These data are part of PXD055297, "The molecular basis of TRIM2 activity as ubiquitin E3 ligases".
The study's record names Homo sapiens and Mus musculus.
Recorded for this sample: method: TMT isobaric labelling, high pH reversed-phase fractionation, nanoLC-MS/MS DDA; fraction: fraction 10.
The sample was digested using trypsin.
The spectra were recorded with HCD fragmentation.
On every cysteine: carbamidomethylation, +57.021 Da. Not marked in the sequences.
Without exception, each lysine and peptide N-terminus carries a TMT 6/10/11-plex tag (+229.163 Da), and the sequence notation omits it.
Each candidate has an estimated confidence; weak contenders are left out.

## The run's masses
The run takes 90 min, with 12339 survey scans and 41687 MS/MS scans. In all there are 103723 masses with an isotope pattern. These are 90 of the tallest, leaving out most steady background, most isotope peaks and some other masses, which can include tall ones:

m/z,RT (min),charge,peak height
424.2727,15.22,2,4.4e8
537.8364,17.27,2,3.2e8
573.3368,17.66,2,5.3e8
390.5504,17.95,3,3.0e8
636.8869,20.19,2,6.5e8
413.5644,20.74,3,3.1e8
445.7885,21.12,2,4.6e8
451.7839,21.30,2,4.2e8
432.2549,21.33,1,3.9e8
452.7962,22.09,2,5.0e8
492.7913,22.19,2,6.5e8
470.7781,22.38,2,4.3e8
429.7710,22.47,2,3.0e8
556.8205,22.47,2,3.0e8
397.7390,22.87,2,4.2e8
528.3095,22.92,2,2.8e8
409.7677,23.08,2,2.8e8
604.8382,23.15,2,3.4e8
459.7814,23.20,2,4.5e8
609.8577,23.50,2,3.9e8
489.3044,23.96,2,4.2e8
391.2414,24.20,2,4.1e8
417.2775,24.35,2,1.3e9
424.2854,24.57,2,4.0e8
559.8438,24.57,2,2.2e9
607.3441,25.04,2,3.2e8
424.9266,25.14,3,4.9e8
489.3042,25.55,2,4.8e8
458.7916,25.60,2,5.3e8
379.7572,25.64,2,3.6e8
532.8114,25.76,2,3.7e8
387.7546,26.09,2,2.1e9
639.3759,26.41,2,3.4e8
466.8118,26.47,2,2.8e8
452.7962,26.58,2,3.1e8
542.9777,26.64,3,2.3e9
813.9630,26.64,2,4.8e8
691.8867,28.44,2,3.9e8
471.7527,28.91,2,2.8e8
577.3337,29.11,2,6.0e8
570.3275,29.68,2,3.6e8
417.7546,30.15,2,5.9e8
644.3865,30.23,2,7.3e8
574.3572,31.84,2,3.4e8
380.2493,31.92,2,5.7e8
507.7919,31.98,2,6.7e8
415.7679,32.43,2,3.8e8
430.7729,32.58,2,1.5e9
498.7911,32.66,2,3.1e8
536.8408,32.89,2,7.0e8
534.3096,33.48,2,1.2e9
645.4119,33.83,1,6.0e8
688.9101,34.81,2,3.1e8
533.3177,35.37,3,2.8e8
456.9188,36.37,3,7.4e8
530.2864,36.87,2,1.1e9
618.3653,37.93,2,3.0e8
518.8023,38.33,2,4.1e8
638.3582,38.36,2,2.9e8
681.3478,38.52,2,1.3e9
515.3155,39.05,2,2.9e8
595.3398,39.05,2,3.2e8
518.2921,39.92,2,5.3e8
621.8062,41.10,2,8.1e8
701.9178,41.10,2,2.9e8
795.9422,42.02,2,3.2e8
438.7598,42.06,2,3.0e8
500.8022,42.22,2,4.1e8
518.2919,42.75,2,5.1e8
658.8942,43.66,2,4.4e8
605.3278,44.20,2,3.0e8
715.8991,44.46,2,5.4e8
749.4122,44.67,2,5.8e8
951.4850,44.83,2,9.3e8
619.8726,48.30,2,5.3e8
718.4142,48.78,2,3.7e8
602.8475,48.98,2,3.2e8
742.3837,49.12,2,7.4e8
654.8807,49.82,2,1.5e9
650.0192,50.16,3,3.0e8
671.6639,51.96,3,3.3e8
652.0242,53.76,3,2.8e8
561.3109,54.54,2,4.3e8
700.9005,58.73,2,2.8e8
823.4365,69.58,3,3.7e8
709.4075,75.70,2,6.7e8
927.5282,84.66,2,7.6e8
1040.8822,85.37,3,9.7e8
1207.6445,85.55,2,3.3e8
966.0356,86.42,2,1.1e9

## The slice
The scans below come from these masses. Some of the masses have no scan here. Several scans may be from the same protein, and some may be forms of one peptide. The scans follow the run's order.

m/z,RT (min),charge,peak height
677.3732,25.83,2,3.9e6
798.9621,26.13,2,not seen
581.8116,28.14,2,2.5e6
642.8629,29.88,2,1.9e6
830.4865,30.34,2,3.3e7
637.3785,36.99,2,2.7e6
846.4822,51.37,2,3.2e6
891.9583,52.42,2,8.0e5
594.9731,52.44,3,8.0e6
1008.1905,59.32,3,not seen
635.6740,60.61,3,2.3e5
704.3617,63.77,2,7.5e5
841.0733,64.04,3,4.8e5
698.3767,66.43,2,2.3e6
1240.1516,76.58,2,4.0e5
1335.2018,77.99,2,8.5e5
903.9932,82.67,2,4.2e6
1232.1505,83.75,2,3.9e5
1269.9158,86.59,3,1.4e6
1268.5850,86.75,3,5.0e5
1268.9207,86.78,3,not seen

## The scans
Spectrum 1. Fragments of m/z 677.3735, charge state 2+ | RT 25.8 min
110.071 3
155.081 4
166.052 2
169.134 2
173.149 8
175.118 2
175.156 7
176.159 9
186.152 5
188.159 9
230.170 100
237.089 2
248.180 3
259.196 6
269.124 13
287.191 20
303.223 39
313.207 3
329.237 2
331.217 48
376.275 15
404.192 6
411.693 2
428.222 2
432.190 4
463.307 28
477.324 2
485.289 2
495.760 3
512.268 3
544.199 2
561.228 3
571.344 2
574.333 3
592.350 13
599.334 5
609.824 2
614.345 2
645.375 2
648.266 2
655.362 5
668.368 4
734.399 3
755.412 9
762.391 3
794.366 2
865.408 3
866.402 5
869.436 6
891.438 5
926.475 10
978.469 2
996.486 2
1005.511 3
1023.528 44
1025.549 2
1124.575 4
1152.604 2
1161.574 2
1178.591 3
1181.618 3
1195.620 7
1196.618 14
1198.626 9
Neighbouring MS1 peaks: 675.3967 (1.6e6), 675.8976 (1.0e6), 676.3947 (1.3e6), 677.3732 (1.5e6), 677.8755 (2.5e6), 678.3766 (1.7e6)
Peptide: TPGNYESK (prob. 99%)
Fragment matches: 230.17 is whole tag; 331.22 is b1; 1023.53 is y7; 303.22 is a1; 463.31 is y2; 376.28 is y1; 592.35 is y3; 269.12 is int(PGN); 926.48 is y6; 755.41 is y4; 599.33 is b4; 891.44 is b6; 668.37 is prec-H2O++; 155.08 is int(PG); 432.19 is int(PGNY); 1005.51 is y7-H2O; 561.23 is int(PGNYE); 734.40 is a5; 762.39 is b5; 574.33 is y3-H2O; 512.27 is y7++; 978.47 is b7; 485.29 is b3

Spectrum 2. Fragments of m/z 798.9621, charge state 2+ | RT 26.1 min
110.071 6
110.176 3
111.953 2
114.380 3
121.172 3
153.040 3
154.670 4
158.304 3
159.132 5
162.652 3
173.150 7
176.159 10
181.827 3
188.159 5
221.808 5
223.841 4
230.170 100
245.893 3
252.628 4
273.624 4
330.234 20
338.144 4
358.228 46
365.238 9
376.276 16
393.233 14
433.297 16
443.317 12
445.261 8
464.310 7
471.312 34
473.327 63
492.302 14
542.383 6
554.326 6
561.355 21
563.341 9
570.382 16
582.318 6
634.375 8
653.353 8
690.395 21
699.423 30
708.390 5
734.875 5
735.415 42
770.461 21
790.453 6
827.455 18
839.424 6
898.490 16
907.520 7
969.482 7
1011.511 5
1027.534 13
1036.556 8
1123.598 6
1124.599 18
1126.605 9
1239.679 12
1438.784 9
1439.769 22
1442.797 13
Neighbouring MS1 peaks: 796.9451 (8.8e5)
Peptide: QLVEAHEQGK (prob. 99%)
Fragment matches: 230.17 is whole tag; 358.23 is b1; 471.31 is b2; 699.42 is b4; 690.40 is y4; 561.36 is y3; 770.46 is b5; 330.23 is a1; 827.46 is y5; 570.38 is b3; 433.30 is y2; 376.28 is y1; 898.49 is y6; 1027.53 is y7; 1239.68 is y9; 443.32 is a2; 1126.61 is y8; 445.26 is b6-H2O++; 1036.56 is b7; 907.52 is b6; 542.38 is a3; 110.07 is imm(H); 790.45 is prec-NH3++; 338.14 is int(EAH)

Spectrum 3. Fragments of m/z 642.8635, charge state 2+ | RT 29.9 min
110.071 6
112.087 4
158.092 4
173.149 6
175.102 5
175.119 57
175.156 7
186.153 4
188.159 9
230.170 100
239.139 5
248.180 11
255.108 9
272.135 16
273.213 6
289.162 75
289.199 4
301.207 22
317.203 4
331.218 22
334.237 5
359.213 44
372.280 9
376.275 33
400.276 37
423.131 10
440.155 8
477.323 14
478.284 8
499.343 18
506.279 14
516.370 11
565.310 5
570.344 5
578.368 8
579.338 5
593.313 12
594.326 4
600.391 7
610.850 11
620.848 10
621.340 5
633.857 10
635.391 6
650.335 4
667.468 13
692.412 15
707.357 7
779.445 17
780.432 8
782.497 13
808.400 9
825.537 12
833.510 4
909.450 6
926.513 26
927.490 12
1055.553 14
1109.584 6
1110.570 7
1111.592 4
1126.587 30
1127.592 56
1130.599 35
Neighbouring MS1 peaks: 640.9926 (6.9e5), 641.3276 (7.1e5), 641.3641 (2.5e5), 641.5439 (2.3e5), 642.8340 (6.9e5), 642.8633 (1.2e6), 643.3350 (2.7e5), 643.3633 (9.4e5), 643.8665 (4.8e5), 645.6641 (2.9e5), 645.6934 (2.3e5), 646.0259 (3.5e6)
Peptide: EFSGGTTK (prob. 99%)
Fragment matches: 230.17 is whole tag; 359.21 is b1; 376.28 is y1; 926.51 is y7; 331.22 is a1; 779.45 is y6; 692.41 is y5; 477.32 is y2; 506.28 is b2; 593.31 is b3; 633.86 is prec-H2O++; 808.40 is b6; 578.37 is y3; 478.28 is a2; 707.36 is b5; 909.45 is b7; 635.39 is y4; 650.34 is b4

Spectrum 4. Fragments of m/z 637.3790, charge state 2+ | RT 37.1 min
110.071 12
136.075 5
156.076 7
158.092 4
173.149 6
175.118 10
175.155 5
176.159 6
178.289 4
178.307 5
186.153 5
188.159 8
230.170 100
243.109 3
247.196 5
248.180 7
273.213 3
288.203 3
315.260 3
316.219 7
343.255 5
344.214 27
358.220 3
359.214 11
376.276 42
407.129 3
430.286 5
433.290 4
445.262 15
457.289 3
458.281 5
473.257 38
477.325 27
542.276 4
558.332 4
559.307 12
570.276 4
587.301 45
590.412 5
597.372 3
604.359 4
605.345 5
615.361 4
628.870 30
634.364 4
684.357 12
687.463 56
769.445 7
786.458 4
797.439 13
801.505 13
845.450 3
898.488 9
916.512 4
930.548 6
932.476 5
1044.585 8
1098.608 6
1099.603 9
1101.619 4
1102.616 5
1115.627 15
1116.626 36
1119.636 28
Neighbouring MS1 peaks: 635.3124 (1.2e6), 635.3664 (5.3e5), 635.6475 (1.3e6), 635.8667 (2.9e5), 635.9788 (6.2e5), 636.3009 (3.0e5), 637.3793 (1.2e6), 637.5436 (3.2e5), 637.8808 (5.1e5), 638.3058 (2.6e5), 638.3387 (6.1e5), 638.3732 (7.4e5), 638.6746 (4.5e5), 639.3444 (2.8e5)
Peptide: NENPLTK (prob. 99%)
Fragment matches: 230.17 is whole tag; 687.46 is y4; 587.30 is b3; 376.28 is y1; 473.26 is b2; 628.87 is prec-NH3++; 477.33 is y2; 344.21 is b1; 445.26 is a2; 797.44 is b5; 801.51 is y5; 559.31 is a3; 684.36 is b4; 898.49 is b6; 316.22 is a1; 769.45 is a5; 930.55 is y6; 590.41 is y3; 570.28 is b3-NH3

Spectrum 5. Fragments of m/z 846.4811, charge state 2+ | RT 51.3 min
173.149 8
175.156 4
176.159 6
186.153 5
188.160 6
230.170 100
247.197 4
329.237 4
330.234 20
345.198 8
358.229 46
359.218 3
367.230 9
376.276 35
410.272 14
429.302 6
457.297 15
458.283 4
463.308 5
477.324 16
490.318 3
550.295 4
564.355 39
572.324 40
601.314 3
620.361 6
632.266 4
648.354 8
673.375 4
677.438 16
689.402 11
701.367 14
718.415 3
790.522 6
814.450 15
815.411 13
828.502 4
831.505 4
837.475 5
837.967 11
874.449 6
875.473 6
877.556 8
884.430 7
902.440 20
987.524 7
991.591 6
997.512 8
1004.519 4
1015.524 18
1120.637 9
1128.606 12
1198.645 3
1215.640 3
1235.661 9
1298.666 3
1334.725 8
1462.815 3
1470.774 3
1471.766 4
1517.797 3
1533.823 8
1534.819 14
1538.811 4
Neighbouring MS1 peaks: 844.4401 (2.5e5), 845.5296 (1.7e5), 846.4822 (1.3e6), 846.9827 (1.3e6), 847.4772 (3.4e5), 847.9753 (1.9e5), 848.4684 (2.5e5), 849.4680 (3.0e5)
Peptide: QVDENSLISTK (prob. 99%)
Fragment matches: 230.17 is whole tag; 358.23 is b1; 572.32 is b3; 564.36 is y3; 376.28 is y1; 330.23 is a1; 902.44 is b6; 1015.52 is b7; 477.32 is y2; 677.44 is y4; 457.30 is b2; 701.37 is b4; 815.41 is b5; 1128.61 is b8; 837.97 is prec-NH3++; 1120.64 is y8; 1235.66 is y9; 877.56 is y6; 1334.73 is y10; 997.51 is b7-H2O; 987.52 is a7; 884.43 is b6-H2O; 790.52 is y5; 429.30 is a2; 874.45 is a6; 991.59 is y7; 837.48 is prec-H2O++; 673.38 is a4; 1215.64 is b9; 1298.67 is b10-H2O

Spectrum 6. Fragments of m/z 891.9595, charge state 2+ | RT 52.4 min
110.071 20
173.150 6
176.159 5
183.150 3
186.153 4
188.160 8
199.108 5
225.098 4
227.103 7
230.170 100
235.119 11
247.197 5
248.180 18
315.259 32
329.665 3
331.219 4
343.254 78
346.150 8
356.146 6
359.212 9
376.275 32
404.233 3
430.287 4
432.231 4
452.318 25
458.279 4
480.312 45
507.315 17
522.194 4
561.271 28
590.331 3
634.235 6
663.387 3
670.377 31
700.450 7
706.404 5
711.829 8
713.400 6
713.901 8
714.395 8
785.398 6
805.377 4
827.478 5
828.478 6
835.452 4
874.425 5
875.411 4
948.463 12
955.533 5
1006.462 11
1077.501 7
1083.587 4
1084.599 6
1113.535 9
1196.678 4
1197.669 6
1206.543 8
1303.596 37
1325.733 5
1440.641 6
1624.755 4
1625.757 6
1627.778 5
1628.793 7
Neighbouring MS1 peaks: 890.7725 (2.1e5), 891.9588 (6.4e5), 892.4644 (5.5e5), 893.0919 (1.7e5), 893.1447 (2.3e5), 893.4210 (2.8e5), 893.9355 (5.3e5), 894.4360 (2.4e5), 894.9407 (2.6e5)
Peptide: LHPEEYDYMK (prob. 99%)
Fragment matches: 230.17 is whole tag; 343.25 is b1; 480.31 is b2; 1303.60 is y8; 376.28 is y1; 315.26 is a1; 670.38 is y3; 452.32 is a2; 110.07 is imm(H); 507.32 is y2; 948.46 is y5; 235.12 is int(HP); 1113.54 is b7; 1206.54 is y7; 711.83 is y9-H2O++; 227.10 is int(PE); 1077.50 is y6; 634.24 is int(PEEYD); 785.40 is y4; 356.15 is int(PEE); 1440.64 is y9; 706.40 is b4; 199.11 is int(PE-CO); 835.45 is b5

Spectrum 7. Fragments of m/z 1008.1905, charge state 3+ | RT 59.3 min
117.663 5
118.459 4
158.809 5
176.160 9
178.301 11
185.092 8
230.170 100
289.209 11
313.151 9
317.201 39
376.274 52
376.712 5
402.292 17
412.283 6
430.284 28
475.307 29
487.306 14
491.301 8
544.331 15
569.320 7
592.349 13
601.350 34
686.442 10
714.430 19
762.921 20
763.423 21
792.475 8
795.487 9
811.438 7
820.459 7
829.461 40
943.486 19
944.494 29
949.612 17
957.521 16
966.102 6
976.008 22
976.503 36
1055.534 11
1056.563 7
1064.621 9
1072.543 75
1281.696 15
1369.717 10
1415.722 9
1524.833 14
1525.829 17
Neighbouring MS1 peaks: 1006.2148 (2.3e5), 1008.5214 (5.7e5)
Peptide: SIGGGIDQDPSQNPFSEDKTDK (prob. 99%)
Fragment matches: 230.17 is whole tag; 1072.54 is b9; 376.27 is y1; 829.46 is b7; 317.20 is b1; 976.50 is y13++ isotope; 601.35 is b5; 475.31 is y4++; 430.28 is b2; 976.01 is y13++; 763.42 is y9++ isotope; 762.92 is y9++; 714.43 is b6; 949.61 is y4; 402.29 is a2; 1525.83 is y9 isotope; 957.52 is b8; 544.33 is b4; 1524.83 is y9; 487.31 is b3; 592.35 is y3; 289.21 is a1; 686.44 is a6; 313.15 is int(PSQ); 1064.62 is y5; 185.09 is int(PS); 491.30 is y2

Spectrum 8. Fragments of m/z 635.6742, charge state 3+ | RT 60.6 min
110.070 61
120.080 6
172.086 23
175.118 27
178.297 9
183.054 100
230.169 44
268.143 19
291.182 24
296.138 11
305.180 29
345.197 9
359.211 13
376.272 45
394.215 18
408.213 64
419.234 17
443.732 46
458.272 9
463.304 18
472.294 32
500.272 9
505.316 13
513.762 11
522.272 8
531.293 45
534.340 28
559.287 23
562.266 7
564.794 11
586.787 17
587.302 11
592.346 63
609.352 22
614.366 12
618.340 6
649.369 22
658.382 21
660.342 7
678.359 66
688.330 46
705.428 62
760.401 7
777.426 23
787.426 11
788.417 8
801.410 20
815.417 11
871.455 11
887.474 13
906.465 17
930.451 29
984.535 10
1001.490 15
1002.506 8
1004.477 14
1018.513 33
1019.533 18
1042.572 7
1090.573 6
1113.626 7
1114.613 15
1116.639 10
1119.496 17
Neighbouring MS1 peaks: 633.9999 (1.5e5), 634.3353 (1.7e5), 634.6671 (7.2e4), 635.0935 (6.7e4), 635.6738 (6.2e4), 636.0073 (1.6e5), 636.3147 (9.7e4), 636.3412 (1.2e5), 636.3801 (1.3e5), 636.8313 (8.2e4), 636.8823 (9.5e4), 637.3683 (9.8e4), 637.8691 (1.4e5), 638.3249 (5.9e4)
Peptide: SVDFHALEQDASK (prob. 99%)
Fragment matches: 678.36 is b4; 408.21 is b5++; 110.07 is imm(H); 443.73 is b6++; 531.29 is b3; 376.27 is y1; 230.17 is whole tag; 534.34 is y3; 777.43 is y5; 649.37 is y4; 463.30 is y2; 906.47 is y6; 564.79 is b8++; 815.42 is b5; 787.43 is a5; 500.27 is b7++; 760.40 is y5-NH3; 120.08 is imm(F)

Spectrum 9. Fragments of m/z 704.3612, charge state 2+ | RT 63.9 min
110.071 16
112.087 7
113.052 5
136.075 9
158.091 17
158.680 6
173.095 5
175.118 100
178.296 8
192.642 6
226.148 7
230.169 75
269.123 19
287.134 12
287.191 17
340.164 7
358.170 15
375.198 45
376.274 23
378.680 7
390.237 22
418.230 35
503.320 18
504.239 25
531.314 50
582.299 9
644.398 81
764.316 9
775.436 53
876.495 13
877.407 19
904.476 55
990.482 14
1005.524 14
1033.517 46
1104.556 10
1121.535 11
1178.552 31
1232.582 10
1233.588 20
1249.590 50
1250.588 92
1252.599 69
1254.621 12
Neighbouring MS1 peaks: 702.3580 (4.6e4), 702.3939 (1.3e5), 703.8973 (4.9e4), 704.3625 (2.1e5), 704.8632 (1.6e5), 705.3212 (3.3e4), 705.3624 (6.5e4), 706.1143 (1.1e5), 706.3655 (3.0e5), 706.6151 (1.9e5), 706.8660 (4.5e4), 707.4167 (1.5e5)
Peptide: GMLLMEEAER (prob. 99%)
Fragment matches: 175.12 is y1; 644.40 is b4; 230.17 is whole tag; 904.48 is b6; 775.44 is b5; 531.31 is b3; 1033.52 is b7; 375.20 is y3; 418.23 is b2; 504.24 is y4; 390.24 is a2; 1233.59 is b9; 877.41 is y7; 503.32 is a3; 287.19 is b1; 158.09 is y1-NH3; 358.17 is y3-NH3; 990.48 is y8; 1005.52 is a7; 287.13 is y2-NH3; 1121.54 is y9; 1104.56 is b8; 764.32 is y6; 112.09 is imm(R-NH3)

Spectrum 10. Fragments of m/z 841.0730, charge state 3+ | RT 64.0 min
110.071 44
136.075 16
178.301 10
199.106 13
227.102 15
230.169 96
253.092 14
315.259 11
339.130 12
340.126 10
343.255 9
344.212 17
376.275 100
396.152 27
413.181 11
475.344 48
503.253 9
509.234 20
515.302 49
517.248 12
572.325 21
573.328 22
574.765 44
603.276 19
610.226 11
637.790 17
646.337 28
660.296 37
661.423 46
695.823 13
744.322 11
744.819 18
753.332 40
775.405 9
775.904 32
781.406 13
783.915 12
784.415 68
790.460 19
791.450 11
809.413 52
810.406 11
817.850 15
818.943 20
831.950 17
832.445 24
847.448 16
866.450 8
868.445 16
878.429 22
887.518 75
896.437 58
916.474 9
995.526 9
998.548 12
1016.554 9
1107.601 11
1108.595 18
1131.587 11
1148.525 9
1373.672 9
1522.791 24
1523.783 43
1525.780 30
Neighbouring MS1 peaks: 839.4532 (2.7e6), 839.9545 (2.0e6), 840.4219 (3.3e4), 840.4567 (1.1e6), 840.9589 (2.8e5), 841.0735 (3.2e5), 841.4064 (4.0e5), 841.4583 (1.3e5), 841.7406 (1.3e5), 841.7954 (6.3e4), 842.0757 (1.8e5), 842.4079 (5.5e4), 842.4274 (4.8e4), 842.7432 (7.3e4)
Peptide: IGDMYSHDGNADEPEWVK (prob. 99%)
Fragment matches: 376.28 is y1; 230.17 is whole tag; 887.52 is y5; 896.44 is b6; 809.41 is b5; 515.30 is b3; 475.34 is y2; 661.42 is y3; 110.07 is imm(H); 574.77 is b8++; 753.33 is b12++; 660.30 is b10++; 646.34 is b4; 878.43 is b6-H2O; 603.28 is b9++; 790.46 is y4; 744.82 is b12-NH3++; 868.45 is a6; 136.08 is imm(Y); 227.10 is int(EP); 817.85 is b13++; 253.09 is int(HD); 695.82 is b11++; 781.41 is a5; 199.11 is int(EP-CO); 998.55 is y6-H2O; 517.25 is b7++; 413.18 is int(PEW); 315.26 is a1; 744.32 is b12-H2O++; 1131.59 is y7; 340.13 is int(SHD); 1148.53 is b8; 343.26 is b1; 1016.55 is y6

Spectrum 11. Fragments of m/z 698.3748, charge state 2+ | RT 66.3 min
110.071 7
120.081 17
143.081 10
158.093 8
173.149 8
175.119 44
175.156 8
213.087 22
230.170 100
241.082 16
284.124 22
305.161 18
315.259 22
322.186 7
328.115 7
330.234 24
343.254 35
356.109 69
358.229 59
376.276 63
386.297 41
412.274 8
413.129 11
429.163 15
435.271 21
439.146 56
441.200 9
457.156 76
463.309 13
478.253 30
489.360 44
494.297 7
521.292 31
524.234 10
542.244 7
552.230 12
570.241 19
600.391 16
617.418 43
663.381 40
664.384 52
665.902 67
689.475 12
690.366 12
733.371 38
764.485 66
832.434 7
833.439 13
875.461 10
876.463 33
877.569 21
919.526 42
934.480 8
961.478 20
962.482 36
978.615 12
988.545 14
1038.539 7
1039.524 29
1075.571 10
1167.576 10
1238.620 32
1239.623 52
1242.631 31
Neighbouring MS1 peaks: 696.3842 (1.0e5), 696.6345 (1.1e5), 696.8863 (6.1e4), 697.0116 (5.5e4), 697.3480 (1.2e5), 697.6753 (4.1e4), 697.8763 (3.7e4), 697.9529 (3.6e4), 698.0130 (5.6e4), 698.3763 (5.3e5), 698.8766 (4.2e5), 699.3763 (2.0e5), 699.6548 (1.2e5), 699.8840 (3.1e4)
Peptide: QYPDVEIFR (prob. 99%)
Fragment matches: 230.17 is whole tag; 358.23 is b1; 175.12 is y1; 663.38 is y5; 733.37 is b4; 521.29 is b2; 330.23 is a1; 435.27 is y3; 961.48 is b6; 305.16 is y2-NH3; 120.08 is imm(F); 875.46 is y7; 441.20 is int(PDVE); 158.09 is y1-NH3; 322.19 is y2; 832.43 is b5

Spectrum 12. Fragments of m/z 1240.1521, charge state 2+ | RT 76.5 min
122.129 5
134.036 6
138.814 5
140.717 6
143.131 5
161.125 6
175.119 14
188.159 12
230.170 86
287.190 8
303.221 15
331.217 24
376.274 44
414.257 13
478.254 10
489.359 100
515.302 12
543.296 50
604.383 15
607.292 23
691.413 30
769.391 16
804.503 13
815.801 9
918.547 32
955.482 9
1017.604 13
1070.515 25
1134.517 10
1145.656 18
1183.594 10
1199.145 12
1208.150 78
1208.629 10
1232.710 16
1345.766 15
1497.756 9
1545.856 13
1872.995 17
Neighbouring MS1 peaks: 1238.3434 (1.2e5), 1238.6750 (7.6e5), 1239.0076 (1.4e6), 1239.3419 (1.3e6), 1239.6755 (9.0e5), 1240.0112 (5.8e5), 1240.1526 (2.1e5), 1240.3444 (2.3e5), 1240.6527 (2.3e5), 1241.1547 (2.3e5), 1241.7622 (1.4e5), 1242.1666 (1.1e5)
Peptide: TM[Oxidation]EPETAELSQVNLSDLK (prob. 99%)
Fragment matches: 489.36 is y2; 230.17 is whole tag; 1208.15 is prec-CH4SO++; 543.30 is b3-CH4SO; 376.27 is y1; 918.55 is y6; 691.41 is y4; 1070.52 is b8-CH4SO; 331.22 is b1; 607.29 is b3; 1145.66 is y8; 1873.00 is y15; 769.39 is b5-CH4SO; 1232.71 is y9; 303.22 is a1; 1345.77 is y10; 604.38 is y3; 804.50 is y5; 1017.60 is y7; 1545.86 is y12; 1183.59 is b9-CH4SO; 1134.52 is b8; 478.25 is b2; 1497.76 is b12-CH4SO

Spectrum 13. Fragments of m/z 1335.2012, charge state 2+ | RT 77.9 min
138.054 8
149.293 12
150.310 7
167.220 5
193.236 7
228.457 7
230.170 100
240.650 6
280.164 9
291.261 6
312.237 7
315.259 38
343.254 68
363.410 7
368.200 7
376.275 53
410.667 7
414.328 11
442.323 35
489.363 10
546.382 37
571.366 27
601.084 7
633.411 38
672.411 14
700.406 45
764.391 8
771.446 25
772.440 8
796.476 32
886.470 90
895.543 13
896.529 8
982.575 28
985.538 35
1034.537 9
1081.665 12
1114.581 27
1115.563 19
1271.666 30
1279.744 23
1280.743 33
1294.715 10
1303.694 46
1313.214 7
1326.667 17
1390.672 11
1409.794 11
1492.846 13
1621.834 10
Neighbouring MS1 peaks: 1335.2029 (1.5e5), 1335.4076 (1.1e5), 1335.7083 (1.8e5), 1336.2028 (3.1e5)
Peptide: IVEEADVEM[Oxidation]EPTVSVYSGLK (prob. 99%)
Fragment matches: 230.17 is whole tag; 886.47 is b6; 343.25 is b1; 376.28 is y1; 700.41 is b4; 315.26 is a1; 633.41 is y4; 546.38 is y3; 985.54 is b7; 442.32 is b2; 1280.74 is y10 isotope; 796.48 is y5; 982.58 is y7; 1114.58 is b8; 571.37 is b3; 771.45 is b5; 1279.74 is y10; 1326.67 is b10-CH4SO; 672.41 is a4; 895.54 is y6; 1390.67 is b10; 414.33 is a2; 489.36 is y2

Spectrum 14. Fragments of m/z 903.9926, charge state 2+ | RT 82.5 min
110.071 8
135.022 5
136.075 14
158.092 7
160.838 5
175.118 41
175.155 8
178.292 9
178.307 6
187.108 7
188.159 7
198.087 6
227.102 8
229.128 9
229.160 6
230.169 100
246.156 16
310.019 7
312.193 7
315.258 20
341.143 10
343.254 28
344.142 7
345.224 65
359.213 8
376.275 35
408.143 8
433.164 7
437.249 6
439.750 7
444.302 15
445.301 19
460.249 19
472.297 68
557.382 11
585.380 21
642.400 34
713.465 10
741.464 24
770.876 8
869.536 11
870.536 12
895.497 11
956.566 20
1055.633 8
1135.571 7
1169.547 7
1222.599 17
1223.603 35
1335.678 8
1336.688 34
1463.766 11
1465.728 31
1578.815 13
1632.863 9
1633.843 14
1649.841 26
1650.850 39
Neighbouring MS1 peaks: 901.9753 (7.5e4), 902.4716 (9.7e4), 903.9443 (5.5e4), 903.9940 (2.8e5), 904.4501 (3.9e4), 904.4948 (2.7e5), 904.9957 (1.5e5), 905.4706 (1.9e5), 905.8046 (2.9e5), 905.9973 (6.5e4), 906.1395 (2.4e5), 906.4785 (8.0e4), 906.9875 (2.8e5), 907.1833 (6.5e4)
Peptide: LEIGVQSVYEDVAR (prob. 99%)
Fragment matches: 230.17 is whole tag; 472.30 is b2; 345.22 is y3; 175.12 is y1; 642.40 is b4; 343.25 is b1; 741.46 is b5; 585.38 is b3; 956.57 is b7; 315.26 is a1; 460.25 is y4; 1222.60 is y11; 246.16 is y2; 444.30 is a2; 136.08 is imm(Y); 870.54 is b6 isotope; 869.54 is b6; 557.38 is a3; 229.13 is y2-NH3; 1632.86 is b13; 1055.63 is b8; 1335.68 is y12; 158.09 is y1-NH3; 344.14 is int(EDV); 187.11 is int(SV)

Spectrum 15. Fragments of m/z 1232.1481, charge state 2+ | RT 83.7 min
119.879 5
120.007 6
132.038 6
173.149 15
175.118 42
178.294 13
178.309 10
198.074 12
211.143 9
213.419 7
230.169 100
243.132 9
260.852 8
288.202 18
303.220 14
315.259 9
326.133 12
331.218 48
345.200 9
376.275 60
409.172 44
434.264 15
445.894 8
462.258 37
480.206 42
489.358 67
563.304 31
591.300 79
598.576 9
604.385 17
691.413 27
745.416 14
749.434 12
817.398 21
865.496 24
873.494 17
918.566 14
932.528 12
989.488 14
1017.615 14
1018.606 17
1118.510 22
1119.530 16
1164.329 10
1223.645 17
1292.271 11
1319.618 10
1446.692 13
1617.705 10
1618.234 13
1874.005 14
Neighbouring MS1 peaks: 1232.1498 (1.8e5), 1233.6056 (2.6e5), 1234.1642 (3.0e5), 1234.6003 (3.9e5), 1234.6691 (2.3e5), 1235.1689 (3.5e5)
Compared with scan 12, the neutral mass is about 16.01 Da lighter. Shared peaks include that scan's b1, y1, y2, y3, y4 and y7. Moved by the same mass: scan 12's b8 to 1118.51.
Peptide: TMEPETAELSQVNLSDLK (prob. 90%)
Fragment matches: 230.17 is whole tag; 591.30 is b3; 489.36 is y2; 376.28 is y1; 331.22 is b1; 462.26 is b2; 563.30 is a3; 691.41 is y4; 1118.51 is b8; 817.40 is b5; 604.39 is y3; 1223.65 is prec-NH3++; 434.26 is a2; 1017.62 is y7; 303.22 is a1; 989.49 is b7; 1446.69 is b11; 243.13 is int(EL)

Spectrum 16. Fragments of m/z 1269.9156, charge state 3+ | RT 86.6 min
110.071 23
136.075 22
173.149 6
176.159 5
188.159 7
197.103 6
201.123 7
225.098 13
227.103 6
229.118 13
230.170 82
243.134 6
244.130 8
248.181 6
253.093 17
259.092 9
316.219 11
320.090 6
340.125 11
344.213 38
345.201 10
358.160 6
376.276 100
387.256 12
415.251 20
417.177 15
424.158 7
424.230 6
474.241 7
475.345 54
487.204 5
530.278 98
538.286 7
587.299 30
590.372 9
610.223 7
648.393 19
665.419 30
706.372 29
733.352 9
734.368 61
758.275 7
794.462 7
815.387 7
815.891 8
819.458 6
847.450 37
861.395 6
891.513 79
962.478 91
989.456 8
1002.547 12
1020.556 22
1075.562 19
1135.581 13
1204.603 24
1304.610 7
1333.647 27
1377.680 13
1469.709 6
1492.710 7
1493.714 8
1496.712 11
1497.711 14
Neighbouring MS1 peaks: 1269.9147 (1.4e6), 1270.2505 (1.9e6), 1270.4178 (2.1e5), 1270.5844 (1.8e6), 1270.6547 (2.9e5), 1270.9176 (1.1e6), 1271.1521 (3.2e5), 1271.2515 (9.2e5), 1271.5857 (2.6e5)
Peptide: NADGFIDLEEYIGDM[Oxidation]YSHDGNADEPEW[Trp->Kynurenin]VK (prob. 90%)
Fragment matches: 376.28 is y1; 530.28 is b3; 962.48 is b7; 230.17 is whole tag; 891.51 is y5; 734.37 is b5; 475.35 is y2; 344.21 is b1; 847.45 is b6; 587.30 is b4; 665.42 is y3; 706.37 is a5; 1333.65 is b10; 1204.60 is b9; 110.07 is imm(H); 136.08 is imm(Y); 1020.56 is y6; 415.25 is b2; 1075.56 is b8; 648.39 is y3-NH3; 253.09 is int(HD); 417.18 is int(PEW[Trp->Kynurenin]); 1497.71 is b11 isotope; 229.12 is int(ID); 1135.58 is y7; 225.10 is int(SH); 1377.68 is y10; 387.26 is a2; 1002.55 is y6-H2O; 1496.71 is b11; 340.13 is int(SHD); 316.22 is a1; 259.09 is int(EE); 1493.71 is y11 isotope; 815.89 is y12++ isotope; 1492.71 is y11; 424.16 is int(HDGN); 815.39 is y12++; 201.12 is int(ID-CO); 794.46 is y4; 227.10 is int(EP); 819.46 is a6; 358.16 is int(DLE); 197.10 is int(SH-CO); 243.13 is int(LE); 320.09 is int(GDM[Oxidation]); 487.20 is int(DLEE)

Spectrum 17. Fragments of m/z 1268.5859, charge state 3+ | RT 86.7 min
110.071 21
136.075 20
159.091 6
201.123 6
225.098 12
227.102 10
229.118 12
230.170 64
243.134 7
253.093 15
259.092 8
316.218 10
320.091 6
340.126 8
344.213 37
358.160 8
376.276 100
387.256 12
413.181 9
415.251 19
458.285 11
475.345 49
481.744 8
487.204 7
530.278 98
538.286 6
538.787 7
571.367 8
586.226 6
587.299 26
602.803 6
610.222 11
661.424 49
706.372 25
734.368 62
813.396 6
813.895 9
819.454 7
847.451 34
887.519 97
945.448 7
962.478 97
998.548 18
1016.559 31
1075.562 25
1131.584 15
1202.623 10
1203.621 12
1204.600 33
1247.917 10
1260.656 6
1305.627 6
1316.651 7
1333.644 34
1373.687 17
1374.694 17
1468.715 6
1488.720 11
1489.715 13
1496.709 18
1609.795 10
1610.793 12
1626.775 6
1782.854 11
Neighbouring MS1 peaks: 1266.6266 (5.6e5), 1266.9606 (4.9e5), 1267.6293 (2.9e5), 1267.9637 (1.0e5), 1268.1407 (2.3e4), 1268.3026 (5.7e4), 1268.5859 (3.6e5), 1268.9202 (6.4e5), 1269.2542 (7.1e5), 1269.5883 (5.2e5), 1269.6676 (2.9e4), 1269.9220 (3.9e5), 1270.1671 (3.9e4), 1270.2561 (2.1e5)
Against scan 16, the neutral mass is about 3.99 Da lighter. The peaks in common include that scan's b6, b7, b8, b9, b10, b11, y1 and y2. Shifted by that mass: that scan's y3 to 661.42, y5 to 887.52, y6 to 1016.56, y7 to 1131.58, y10 to 1373.69.
Peptide: NADGFIDLEEYIGDM[Oxidation]YSHDGNADEPEWVK (prob. 99%)
Fragment matches: 376.28 is y1; 530.28 is b3; 887.52 is y5; 962.48 is b7; 230.17 is whole tag; 734.37 is b5; 661.42 is y3; 475.35 is y2; 344.21 is b1; 1333.64 is b10; 847.45 is b6; 1204.60 is b9; 1016.56 is y6; 587.30 is b4; 706.37 is a5; 1075.56 is b8; 110.07 is imm(H); 136.08 is imm(Y); 415.25 is b2; 998.55 is y6-H2O; 1496.71 is b11; 1374.69 is y10 isotope; 1373.69 is y10; 253.09 is int(HD); 1131.58 is y7; 1489.72 is y11 isotope; 229.12 is int(ID); 1203.62 is y8 isotope; 225.10 is int(SH); 387.26 is a2; 1610.79 is b12 isotope; 1488.72 is y11; 1609.80 is b12; 1202.62 is y8; 227.10 is int(EP); 316.22 is a1; 413.18 is int(PEW); 813.90 is y12++ isotope; 259.09 is int(EE); 358.16 is int(DLE); 340.13 is int(SHD); 945.45 is b7-NH3; 819.45 is a6; 243.13 is int(LE); 487.20 is int(DLEE); 813.40 is y12++; 1468.72 is a11; 320.09 is int(GDM[Oxidation]); 159.09 is imm(W); 201.12 is int(ID-CO)

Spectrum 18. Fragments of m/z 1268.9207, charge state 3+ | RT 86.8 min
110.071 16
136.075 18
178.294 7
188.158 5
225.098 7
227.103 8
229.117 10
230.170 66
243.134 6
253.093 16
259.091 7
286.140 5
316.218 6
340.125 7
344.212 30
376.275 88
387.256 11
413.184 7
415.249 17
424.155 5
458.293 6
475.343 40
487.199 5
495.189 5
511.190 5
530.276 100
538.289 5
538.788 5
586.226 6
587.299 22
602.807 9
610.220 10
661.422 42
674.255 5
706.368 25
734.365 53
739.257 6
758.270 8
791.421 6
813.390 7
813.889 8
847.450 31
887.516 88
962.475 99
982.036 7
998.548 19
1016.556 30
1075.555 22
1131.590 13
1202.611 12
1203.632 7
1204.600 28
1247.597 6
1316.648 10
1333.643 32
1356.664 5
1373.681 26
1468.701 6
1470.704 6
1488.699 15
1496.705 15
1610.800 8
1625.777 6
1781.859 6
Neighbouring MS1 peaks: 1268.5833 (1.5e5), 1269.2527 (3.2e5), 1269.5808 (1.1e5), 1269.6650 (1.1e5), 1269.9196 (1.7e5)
Peptide: NADGFIDLEEYIGDM[Oxidation]YSHDGNADEPEWVK as its M+1 isotope (prob. 99%)
Fragment matches: 530.28 is b3; 962.48 is b7; 376.28 is y1; 887.52 is y5; 230.17 is whole tag; 734.37 is b5; 661.42 is y3; 475.34 is y2; 1333.64 is b10; 847.45 is b6; 1016.56 is y6; 344.21 is b1; 1204.60 is b9; 1373.68 is y10; 706.37 is a5; 1075.56 is b8; 587.30 is b4; 998.55 is y6-H2O; 136.08 is imm(Y); 415.25 is b2; 253.09 is int(HD); 110.07 is imm(H); 1488.70 is y11; 1496.71 is b11; 1131.59 is y7; 1202.61 is y8; 387.26 is a2; 229.12 is int(ID); 813.89 is y12++ isotope; 227.10 is int(EP); 259.09 is int(EE); 340.13 is int(SHD); 813.39 is y12++; 413.18 is int(PEW); 225.10 is int(SH); 1625.78 is y12; 243.13 is int(LE); 316.22 is a1; 1470.70 is y11-H2O; 487.20 is int(DLEE); 1356.66 is y10-NH3; 286.14 is int(IGD); 424.16 is int(HDGN)

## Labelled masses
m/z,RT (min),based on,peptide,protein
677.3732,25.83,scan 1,TPGNYESK,Nsd1
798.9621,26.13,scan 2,QLVEAHEQGK,Elp3
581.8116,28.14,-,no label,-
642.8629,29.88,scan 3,EFSGGTTK,Nsd1
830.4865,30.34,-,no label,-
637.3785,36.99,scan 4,NENPLTK,Nsd1
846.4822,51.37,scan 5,QVDENSLISTK,Nsd1
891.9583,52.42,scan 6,LHPEEYDYMK,Calu
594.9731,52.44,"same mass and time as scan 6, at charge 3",LHPEEYDYMK,Calu
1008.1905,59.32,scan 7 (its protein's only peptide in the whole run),SIGGGIDQDPSQNPFSEDKTDK,Tax1bp3 (rests on one peptide)
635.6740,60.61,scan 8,SVDFHALEQDASK,Ints2
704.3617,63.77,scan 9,GMLLMEEAER,Elp3
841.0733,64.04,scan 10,IGDMYSHDGNADEPEWVK,Calu
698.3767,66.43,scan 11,QYPDVEIFR,Nsd1
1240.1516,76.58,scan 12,TM[Oxidation]EPETAELSQVNLSDLK,Nsd1
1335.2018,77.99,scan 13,IVEEADVEM[Oxidation]EPTVSVYSGLK,Ints2
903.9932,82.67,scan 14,LEIGVQSVYEDVAR,Elp3
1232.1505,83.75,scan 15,TMEPETAELSQVNLSDLK,Nsd1
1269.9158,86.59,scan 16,NADGFIDLEEYIGDM[Oxidation]YSHDGNADEPEW[Trp->Kynurenin]VK,Calu
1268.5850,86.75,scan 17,NADGFIDLEEYIGDM[Oxidation]YSHDGNADEPEWVK,Calu
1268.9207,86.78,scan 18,NADGFIDLEEYIGDM[Oxidation]YSHDGNADEPEWVK as its M+1 isotope,Calu

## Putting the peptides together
- Scans 1, 3, 4, 5, 11, 12 and 15: 6 peptides of Histone-lysine N-methyltransferase, H3 lysine-36 specific (Nsd1, O88491). These scans cover residues 613-630, 659-665, 1227-1237, 1294-1301, 1354-1361 and 1838-1846 of its 2588 residues.
- Scans 2, 9 and 14: 3 peptides of Elongator complex protein 3 (Elp3, Q9CZX0). These scans cover residues 25-34, 243-256 and 498-507 of its 547 residues.
- Scans 6, 10, 16, 17 and 18: 3 peptides of Calumenin (Calu, O35887). These scans cover residues 180-189 and 203-231 of its 315 residues.
- Scans 8 and 13: 2 peptides of Integrator complex subunit 2 (Ints2, Q80UK8). These scans cover residues 82-94 and 352-371 of its 1198 residues.